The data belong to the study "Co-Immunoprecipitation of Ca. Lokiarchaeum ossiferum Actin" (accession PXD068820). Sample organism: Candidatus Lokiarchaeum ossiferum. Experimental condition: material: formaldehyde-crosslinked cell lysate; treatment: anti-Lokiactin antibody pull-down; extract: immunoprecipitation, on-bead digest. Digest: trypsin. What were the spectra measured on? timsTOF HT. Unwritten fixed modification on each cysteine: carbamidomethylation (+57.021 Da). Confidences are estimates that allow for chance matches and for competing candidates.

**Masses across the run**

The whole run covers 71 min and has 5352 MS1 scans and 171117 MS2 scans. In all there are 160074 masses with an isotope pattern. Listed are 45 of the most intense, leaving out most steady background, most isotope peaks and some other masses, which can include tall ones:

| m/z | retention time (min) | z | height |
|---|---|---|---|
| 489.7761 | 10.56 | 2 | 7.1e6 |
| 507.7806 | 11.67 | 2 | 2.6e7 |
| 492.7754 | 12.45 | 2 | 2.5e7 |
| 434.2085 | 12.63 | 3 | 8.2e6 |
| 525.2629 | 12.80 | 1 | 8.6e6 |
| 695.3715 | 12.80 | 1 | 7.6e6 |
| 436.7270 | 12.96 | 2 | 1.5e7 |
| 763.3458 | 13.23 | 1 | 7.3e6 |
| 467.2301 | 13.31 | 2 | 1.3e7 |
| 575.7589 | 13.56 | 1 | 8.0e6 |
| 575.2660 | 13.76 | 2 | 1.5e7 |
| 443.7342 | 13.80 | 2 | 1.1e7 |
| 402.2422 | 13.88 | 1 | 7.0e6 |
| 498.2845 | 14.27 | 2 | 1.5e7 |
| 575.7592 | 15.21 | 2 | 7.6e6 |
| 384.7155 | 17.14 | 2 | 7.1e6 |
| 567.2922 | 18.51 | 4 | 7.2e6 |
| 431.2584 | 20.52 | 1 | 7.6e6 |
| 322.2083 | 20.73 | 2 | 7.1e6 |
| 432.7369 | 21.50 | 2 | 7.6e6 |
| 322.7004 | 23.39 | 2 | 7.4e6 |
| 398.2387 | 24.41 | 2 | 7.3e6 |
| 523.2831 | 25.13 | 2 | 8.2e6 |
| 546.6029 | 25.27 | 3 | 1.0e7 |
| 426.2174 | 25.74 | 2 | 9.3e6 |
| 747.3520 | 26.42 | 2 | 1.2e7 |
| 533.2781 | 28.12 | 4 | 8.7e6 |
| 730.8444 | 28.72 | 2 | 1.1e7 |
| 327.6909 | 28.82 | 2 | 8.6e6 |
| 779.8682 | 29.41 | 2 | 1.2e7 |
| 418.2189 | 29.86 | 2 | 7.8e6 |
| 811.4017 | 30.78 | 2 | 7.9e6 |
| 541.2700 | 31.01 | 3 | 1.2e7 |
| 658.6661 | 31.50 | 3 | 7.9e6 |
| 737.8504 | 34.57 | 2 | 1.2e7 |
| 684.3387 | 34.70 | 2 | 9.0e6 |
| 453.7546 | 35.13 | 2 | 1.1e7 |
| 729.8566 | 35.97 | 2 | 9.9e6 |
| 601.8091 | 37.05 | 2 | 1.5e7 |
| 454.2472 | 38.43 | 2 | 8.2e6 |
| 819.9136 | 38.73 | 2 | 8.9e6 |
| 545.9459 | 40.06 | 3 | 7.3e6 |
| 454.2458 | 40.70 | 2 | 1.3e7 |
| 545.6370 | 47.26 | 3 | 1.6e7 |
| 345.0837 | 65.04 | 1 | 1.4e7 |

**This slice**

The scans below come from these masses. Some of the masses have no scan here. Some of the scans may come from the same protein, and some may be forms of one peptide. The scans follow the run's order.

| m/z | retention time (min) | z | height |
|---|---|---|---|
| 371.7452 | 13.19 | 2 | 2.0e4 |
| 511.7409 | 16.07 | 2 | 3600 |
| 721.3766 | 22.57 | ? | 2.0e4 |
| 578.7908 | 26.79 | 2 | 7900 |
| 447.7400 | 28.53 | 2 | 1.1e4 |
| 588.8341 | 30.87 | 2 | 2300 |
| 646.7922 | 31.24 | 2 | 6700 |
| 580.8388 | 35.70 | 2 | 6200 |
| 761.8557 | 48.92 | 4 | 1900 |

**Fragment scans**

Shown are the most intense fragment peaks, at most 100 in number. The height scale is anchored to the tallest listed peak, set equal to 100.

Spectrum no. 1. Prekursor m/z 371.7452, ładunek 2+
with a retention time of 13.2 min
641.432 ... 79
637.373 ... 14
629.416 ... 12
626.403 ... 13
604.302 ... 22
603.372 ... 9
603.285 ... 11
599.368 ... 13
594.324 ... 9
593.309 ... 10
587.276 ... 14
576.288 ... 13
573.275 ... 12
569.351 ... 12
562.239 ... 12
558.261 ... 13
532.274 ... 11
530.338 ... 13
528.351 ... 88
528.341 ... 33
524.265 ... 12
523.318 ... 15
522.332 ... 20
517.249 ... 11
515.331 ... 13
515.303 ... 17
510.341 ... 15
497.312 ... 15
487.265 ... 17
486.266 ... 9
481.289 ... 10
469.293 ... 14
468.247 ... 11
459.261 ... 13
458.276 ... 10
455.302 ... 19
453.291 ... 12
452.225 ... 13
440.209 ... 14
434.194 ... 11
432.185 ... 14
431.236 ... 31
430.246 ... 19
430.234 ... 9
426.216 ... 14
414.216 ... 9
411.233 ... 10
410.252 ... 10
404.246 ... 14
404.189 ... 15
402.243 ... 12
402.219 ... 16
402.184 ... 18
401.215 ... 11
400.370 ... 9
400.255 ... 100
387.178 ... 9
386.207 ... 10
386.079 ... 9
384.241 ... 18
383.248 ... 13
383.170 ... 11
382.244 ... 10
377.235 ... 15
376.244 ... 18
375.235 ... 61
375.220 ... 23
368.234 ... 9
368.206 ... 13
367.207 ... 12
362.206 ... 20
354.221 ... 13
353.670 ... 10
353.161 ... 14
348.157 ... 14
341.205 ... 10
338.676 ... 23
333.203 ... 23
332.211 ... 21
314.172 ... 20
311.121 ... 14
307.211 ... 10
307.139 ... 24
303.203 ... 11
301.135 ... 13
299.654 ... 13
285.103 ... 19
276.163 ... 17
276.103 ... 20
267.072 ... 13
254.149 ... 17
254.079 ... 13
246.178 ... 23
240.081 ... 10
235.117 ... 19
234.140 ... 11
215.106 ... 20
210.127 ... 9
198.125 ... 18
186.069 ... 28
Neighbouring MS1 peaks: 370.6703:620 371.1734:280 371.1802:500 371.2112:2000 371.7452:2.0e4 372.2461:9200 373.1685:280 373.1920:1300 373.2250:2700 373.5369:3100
Match: TIKPGVK (confidence 80%)
From: Xaa-Pro dipeptidase (NEF87_002979, A0ABY6HW64), if the peptide is right
Fragment annotation: 246.178 -> y2+; 303.203 -> y3+; 400.255 -> y4+; 528.351 -> y5+; 641.432 -> y6+; 497.312 -> b5+; 382.244 -> y4-H2O+

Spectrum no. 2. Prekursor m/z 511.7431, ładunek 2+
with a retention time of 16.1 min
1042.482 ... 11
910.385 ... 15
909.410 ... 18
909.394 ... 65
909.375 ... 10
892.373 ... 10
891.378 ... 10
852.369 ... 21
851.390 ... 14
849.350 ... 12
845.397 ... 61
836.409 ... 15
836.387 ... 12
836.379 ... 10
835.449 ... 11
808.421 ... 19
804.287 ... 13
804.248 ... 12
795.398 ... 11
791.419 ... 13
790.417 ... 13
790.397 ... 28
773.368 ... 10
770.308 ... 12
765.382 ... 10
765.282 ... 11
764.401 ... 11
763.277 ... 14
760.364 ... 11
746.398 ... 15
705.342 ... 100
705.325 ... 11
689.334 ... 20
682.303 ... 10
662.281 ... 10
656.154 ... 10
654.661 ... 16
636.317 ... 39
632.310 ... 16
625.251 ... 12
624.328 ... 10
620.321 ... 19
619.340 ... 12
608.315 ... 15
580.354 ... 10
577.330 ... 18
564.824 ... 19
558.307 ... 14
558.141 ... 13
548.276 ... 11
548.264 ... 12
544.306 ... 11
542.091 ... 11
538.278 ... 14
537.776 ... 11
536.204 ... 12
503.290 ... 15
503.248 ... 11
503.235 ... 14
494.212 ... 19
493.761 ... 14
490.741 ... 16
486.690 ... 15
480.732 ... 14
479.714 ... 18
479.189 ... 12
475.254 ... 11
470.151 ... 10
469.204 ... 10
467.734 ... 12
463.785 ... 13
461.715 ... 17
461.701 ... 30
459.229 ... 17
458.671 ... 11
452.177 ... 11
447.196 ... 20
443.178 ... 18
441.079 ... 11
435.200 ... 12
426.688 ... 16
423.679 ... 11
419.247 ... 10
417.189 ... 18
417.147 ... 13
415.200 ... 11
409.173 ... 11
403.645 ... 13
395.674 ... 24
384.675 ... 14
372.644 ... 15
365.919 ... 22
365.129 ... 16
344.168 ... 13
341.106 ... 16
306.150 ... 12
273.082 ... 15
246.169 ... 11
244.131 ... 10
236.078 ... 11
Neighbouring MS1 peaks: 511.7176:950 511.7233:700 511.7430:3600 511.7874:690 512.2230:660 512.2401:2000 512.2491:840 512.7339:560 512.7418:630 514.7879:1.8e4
Match: LGM(ox)TENDVK (confidence 98%)
From: Xaa-Pro dipeptidase (NEF87_002979, A0ABY6HW64)
Fragment annotation: 475.254 -> y4+; 705.342 -> y6+; 852.369 -> y7+; 426.688 -> y7++; 909.394 -> y8+; 662.281 -> b6+; 344.168 -> y6-H2O++; 845.397 -> y8-CH4SO+; 891.378 -> y8-H2O+; 892.373 -> y8-NH3+; 503.235 -> parent-NH3++

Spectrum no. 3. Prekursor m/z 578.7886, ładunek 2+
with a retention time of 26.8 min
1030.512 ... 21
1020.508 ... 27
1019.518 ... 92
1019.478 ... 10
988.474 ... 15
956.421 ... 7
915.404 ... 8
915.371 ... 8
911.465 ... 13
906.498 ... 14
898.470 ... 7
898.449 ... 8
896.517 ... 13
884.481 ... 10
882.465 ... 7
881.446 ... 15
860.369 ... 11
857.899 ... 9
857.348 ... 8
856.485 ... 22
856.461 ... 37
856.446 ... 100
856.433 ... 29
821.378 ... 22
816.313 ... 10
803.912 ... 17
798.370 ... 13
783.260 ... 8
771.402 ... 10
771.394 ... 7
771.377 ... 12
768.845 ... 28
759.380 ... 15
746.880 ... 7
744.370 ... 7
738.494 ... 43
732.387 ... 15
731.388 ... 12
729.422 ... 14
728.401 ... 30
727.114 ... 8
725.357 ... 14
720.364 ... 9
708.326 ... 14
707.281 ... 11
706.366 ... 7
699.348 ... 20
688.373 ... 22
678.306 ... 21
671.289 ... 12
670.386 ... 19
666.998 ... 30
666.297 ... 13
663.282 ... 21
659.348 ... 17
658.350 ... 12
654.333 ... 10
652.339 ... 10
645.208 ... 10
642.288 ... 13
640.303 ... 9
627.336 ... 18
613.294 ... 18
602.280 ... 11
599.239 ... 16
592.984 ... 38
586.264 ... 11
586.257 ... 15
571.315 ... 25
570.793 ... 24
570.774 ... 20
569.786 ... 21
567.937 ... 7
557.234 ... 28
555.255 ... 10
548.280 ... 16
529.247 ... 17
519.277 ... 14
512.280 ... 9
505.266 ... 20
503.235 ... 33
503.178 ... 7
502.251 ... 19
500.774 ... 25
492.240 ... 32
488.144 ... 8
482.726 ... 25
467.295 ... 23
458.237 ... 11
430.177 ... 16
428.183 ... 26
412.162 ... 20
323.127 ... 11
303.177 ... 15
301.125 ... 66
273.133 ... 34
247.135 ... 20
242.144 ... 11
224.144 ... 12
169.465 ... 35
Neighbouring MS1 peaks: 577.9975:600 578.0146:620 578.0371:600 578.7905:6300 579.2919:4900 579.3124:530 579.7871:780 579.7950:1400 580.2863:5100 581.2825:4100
Match: HYEVGIEGPR (confidence 99%)
From: phenylalanine--tRNA ligase (NEF87_002480, A0ABY6HRR1)
Fragment annotation: 458.237 -> y4+; 571.315 -> y5+; 856.446 -> y8+; 1019.518 -> y9+; 301.125 -> b2+; 430.177 -> b3+; 529.247 -> b4+; 586.264 -> b5+; 699.348 -> b6+; 412.162 -> b3-H2O+; 482.726 -> b9-H2O++; 273.133 -> a2+; 569.786 -> parent-H2O++

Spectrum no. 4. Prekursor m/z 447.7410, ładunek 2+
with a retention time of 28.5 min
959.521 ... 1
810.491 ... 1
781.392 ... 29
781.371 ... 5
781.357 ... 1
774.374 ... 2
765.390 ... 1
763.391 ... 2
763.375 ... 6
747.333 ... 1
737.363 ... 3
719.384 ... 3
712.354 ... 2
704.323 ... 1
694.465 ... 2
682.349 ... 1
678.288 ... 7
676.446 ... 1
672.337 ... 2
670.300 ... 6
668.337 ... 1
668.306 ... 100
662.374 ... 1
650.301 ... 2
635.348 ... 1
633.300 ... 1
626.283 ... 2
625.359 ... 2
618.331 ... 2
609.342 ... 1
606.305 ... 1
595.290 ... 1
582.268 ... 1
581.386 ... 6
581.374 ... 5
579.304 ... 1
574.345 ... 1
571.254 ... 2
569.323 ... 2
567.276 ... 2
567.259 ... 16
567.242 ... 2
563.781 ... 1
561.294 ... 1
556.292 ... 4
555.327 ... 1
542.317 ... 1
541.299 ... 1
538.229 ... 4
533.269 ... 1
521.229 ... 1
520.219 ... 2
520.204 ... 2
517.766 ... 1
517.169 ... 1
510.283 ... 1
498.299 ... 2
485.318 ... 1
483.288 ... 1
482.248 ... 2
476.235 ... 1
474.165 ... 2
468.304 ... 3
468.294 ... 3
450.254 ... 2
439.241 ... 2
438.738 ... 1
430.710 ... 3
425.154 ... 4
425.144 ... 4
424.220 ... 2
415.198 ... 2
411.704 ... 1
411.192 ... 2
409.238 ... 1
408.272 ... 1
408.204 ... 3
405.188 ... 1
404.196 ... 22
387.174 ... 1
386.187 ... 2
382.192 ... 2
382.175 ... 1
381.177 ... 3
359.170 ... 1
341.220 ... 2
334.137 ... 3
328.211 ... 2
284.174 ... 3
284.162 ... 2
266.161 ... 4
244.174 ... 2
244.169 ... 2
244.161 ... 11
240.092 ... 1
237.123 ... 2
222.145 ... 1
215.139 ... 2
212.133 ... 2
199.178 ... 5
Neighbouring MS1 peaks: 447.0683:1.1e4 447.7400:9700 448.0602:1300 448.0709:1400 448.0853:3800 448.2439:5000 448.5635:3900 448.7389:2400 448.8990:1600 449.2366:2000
Match: LLTYCPK (confidence 95%)
From: Xaa-Pro dipeptidase (NEF87_002979, A0ABY6HW64)
Fragment annotation: 404.196 -> y3+; 567.259 -> y4+; 668.306 -> y5+; 781.392 -> y6+; 386.187 -> y3-H2O+; 387.174 -> y3-NH3+; 650.301 -> y5-H2O+; 763.375 -> y6-H2O+; 382.192 -> y6-H2O++; 199.178 -> a2+; 438.738 -> parent-H2O++; 215.139 -> LT internal; 538.229 -> LTYC internal; 439.241 -> parent-H2O++ isotope

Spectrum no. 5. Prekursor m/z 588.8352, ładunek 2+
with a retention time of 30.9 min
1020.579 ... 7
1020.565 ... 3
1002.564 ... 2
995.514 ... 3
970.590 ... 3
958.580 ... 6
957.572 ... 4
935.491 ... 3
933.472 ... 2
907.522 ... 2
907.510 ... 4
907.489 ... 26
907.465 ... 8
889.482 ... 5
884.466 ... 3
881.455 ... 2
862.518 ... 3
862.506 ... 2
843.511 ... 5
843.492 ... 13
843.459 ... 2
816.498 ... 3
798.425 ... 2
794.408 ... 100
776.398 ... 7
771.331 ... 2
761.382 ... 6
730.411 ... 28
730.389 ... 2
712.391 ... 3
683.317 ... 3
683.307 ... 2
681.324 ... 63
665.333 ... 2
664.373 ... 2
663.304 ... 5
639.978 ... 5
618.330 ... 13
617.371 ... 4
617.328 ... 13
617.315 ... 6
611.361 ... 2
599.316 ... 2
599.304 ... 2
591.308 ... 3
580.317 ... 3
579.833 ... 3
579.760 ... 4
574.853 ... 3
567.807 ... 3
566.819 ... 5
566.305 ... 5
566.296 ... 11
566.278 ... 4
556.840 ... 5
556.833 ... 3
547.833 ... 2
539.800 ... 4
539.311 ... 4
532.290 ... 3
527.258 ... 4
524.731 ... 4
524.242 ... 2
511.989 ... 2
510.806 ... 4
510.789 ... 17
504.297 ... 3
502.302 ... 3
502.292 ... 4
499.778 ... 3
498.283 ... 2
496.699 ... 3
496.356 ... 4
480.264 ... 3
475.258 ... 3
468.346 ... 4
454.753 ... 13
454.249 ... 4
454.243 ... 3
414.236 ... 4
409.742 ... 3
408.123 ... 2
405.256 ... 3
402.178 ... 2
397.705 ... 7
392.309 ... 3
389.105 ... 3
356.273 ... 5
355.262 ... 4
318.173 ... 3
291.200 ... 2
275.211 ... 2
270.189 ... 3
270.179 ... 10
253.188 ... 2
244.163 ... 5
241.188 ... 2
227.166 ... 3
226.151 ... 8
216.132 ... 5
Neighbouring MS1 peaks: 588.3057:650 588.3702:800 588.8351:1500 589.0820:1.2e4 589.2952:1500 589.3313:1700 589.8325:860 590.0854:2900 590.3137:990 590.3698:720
Match: GVLLIDSGM(ox)KK (confidence 99%)
From: Xaa-Pro dipeptidase (NEF87_002979, A0ABY6HW64)
Fragment annotation: 275.211 -> y2+; 566.296 -> y5+; 681.324 -> y6+; 794.408 -> y7+; 397.705 -> y7++; 907.489 -> y8+; 454.249 -> y8++; 1020.579 -> y9+; 510.789 -> y9++; 270.179 -> b3+; 496.356 -> b5+; 617.328 -> y6-CH4SO+; 663.304 -> y6-H2O+; 730.411 -> y7-CH4SO+; 776.398 -> y7-H2O+; 843.492 -> y8-CH4SO+; 889.482 -> y8-H2O+; 1002.564 -> y9-H2O+; 884.466 -> b9-H2O+; 556.833 -> parent-CH4SO++; 579.833 -> parent-H2O++; 580.317 -> parent-NH3++

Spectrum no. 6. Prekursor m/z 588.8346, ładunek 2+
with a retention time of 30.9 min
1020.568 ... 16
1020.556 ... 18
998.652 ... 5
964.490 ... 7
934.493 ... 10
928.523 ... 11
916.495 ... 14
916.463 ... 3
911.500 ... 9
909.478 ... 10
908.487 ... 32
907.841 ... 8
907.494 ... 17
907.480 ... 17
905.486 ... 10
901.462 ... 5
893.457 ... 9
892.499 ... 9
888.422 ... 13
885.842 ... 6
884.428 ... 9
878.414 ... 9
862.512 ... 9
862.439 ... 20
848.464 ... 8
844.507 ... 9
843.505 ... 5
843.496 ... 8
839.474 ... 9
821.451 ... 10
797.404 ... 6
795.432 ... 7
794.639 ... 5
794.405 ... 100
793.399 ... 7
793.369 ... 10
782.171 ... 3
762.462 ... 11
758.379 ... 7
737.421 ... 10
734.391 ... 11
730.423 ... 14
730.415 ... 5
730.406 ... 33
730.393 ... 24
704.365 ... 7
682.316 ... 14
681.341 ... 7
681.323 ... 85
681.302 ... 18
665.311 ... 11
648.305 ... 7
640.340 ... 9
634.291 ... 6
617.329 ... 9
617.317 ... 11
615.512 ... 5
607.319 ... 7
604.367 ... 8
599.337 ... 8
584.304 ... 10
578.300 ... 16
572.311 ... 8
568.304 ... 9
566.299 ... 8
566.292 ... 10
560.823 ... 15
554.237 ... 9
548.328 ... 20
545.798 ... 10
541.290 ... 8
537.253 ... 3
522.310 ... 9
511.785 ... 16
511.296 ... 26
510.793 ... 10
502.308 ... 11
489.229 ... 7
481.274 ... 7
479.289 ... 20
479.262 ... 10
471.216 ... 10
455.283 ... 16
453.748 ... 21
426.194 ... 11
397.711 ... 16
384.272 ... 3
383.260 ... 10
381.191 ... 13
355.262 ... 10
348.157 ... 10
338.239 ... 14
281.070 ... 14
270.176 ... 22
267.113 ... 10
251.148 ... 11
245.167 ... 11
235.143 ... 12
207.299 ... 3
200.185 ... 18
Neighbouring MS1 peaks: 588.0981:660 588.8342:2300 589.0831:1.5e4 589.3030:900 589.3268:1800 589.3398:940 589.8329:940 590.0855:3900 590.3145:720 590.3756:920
Same precursor as scan 5 and at about the same time. The peaks in common include that scan's b3+, y5+, y6+, y7+, y7++, y8+, y9+ and y9++.
Match: GVLLIDSGM(ox)KK (confidence 99%)
From: Xaa-Pro dipeptidase (NEF87_002979, A0ABY6HW64)
Fragment annotation: 479.262 -> y4+; 566.299 -> y5+; 681.323 -> y6+; 794.405 -> y7+; 397.711 -> y7++; 907.494 -> y8+; 1020.568 -> y9+; 510.793 -> y9++; 270.176 -> b3+; 383.260 -> b4+; 730.406 -> y7-CH4SO+; 843.496 -> y8-CH4SO+; 737.421 -> b8-H2O+; 455.283 -> LLID internal

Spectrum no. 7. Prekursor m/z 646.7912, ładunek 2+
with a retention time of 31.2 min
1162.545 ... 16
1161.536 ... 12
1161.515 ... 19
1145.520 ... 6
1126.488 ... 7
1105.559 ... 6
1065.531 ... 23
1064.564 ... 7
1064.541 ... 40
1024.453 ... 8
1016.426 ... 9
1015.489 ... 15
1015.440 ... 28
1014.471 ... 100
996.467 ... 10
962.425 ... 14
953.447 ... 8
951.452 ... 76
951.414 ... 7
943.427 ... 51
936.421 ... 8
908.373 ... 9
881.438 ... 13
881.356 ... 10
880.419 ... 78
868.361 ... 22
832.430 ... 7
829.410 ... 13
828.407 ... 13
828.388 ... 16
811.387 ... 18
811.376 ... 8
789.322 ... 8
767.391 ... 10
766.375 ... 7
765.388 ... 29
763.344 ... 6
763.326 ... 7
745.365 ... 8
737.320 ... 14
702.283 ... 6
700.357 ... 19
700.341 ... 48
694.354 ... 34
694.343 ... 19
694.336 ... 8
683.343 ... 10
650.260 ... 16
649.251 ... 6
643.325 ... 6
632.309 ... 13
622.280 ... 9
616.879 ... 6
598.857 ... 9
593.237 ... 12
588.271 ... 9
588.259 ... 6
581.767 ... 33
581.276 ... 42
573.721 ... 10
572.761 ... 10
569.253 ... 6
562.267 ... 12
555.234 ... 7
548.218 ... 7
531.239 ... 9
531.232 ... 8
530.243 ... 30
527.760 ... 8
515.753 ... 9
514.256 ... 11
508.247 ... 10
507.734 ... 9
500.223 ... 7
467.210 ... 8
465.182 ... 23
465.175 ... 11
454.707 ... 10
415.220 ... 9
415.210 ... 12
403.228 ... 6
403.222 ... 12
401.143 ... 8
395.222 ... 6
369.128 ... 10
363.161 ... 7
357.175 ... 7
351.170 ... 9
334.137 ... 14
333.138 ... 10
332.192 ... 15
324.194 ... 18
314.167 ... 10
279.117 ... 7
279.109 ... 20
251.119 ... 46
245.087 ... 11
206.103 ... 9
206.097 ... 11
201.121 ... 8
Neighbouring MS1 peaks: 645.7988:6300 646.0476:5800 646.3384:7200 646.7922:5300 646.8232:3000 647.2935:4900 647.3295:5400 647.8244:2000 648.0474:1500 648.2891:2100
Match: MFADQGIDHMK (confidence 99%)
From: Xaa-Pro dipeptidase (NEF87_002979, A0ABY6HW64)
Fragment annotation: 415.210 -> y3+; 530.243 -> y4+; 643.325 -> y5+; 700.341 -> y6+; 828.407 -> y7+; 943.427 -> y8+; 1014.471 -> y9+; 507.734 -> y9++; 1161.536 -> y10+; 581.276 -> y10++; 279.117 -> b2+; 465.182 -> b4+; 593.237 -> b5+; 650.260 -> b6+; 763.344 -> b7+; 1015.440 -> b9+; 811.376 -> y7-NH3+; 996.467 -> y9-H2O+; 572.761 -> y10-NH3++; 251.119 -> a2+; 334.137 -> FAD internal; 829.410 -> y7+ isotope; 1162.545 -> y10+ isotope

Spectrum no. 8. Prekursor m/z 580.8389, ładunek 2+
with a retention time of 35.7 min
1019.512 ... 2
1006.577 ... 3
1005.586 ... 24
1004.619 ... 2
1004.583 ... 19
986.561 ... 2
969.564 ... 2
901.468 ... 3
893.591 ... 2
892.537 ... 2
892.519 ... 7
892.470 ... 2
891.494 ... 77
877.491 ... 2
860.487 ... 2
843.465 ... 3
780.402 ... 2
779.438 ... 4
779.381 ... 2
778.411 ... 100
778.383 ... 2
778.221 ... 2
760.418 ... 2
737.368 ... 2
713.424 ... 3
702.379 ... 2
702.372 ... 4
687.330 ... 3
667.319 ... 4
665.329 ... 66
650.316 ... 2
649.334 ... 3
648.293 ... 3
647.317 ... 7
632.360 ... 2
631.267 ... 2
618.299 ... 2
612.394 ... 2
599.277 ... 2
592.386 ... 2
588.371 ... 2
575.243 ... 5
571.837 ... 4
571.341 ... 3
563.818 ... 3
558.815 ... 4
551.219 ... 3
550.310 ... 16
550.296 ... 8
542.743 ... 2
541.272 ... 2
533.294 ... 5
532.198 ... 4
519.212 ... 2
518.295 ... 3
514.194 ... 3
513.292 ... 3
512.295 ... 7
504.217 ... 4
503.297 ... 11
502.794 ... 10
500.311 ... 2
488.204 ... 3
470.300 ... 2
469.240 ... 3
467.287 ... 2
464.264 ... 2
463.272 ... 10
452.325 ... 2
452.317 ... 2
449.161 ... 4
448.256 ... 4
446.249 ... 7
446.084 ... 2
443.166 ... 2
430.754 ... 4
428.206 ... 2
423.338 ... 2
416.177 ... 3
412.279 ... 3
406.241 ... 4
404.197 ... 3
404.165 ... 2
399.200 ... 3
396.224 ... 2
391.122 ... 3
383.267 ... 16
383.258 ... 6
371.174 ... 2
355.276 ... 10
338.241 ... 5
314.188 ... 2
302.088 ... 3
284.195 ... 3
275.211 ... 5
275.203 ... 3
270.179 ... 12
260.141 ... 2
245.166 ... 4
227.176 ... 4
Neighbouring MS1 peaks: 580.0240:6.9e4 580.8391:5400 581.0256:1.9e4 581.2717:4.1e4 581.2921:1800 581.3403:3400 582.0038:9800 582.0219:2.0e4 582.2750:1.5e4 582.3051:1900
Relative to scan 6, this peptide measures about 15.99 Da lighter. Shared peaks include that scan's b3+ and b4+. Shifted by that mass: scan 6's y4+ to 463.272, y5+ to 550.296, y6+ to 665.329, y7+ to 778.411, y8+ to 891.494.
Match: GVLLIDSGMKK (confidence 99%)
From: Xaa-Pro dipeptidase (NEF87_002979, A0ABY6HW64)
Fragment annotation: 275.211 -> y2+; 406.241 -> y3+; 463.272 -> y4+; 550.296 -> y5+; 665.329 -> y6+; 778.411 -> y7+; 891.494 -> y8+; 446.249 -> y8++; 1004.583 -> y9+; 502.794 -> y9++; 270.179 -> b3+; 383.267 -> b4+; 647.317 -> y6-H2O+; 648.293 -> y6-NH3+; 986.561 -> y9-H2O+; 571.837 -> parent-H2O++; 227.176 -> LL internal; 260.141 -> MK internal; 404.197 -> SGMK internal; 503.297 -> y9++ isotope

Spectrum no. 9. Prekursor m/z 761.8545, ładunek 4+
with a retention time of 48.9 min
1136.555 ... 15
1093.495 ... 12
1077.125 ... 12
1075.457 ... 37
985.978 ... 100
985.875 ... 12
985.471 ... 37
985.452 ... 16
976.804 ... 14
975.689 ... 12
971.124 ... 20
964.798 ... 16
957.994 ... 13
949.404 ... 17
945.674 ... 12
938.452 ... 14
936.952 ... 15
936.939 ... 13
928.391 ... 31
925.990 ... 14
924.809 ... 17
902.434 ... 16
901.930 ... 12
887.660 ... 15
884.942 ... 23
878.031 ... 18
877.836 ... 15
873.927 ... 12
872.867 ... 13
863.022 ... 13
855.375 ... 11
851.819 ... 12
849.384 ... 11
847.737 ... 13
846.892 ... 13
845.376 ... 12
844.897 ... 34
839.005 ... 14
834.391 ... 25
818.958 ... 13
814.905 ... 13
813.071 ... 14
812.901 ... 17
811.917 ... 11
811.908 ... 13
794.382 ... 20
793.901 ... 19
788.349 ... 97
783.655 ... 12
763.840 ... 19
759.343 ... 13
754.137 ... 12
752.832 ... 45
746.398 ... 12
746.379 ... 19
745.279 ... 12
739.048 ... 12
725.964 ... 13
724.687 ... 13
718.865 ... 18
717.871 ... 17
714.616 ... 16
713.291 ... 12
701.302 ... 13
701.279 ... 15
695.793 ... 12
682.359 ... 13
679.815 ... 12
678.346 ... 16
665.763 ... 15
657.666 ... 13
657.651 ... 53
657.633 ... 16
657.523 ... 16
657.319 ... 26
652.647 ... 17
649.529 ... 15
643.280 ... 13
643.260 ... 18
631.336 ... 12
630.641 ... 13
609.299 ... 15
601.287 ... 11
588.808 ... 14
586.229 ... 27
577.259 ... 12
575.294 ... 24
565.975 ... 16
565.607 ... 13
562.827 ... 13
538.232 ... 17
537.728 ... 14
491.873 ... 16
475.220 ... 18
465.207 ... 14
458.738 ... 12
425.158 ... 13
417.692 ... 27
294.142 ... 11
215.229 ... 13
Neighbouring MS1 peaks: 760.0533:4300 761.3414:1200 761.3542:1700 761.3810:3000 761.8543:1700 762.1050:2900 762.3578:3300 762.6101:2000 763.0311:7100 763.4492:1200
Match: YMQYGEVGFPAIIANNANAADPHHGGSDK (confidence 90%)
From: Xaa-Pro dipeptidase (NEF87_002979, A0ABY6HW64)
Fragment annotation: 834.391 -> y8+; 417.692 -> y8++; 949.404 -> y9+; 752.832 -> y15++; 788.349 -> y16++; 844.897 -> y17++; 601.287 -> y18+++; 936.952 -> y19++; 985.471 -> y20++; 657.319 -> y20+++; 586.229 -> b4+; 643.260 -> b5+; 928.391 -> b8+; 1075.457 -> b9+; 537.728 -> y11-NH3++; 538.232 -> y11-NH3++ isotope; 657.651 -> y20+++ isotope

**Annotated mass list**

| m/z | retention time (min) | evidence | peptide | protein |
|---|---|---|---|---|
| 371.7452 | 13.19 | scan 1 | TIKPGVK (uncertain) | Xaa-Pro dipeptidase (A0ABY6HW64), if the peptide is right |
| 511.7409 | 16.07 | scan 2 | LGM(ox)TENDVK | Xaa-Pro dipeptidase (A0ABY6HW64) |
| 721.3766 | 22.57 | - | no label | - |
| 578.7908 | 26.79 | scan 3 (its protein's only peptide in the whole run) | HYEVGIEGPR | phenylalanine--tRNA ligase (A0ABY6HRR1) (rests on one peptide) |
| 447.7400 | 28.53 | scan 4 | LLTYCPK | Xaa-Pro dipeptidase (A0ABY6HW64) |
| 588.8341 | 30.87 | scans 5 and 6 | GVLLIDSGM(ox)KK | Xaa-Pro dipeptidase (A0ABY6HW64) |
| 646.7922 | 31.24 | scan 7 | MFADQGIDHMK | Xaa-Pro dipeptidase (A0ABY6HW64) |
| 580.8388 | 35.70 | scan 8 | GVLLIDSGMKK | Xaa-Pro dipeptidase (A0ABY6HW64) |
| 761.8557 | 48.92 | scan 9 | YMQYGEVGFPAIIANNANAADPHHGGSDK | Xaa-Pro dipeptidase (A0ABY6HW64) |

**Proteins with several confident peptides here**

- Scans 2, 4, 5, 6, 7, 8 and 9: 5 peptides of Xaa-Pro dipeptidase (NEF87_002979, A0ABY6HW64). These scans cover residues 179-187, 194-222, 227-237, 292-302 and 368-374 of its 379 residues. Scan 1 may belong here too.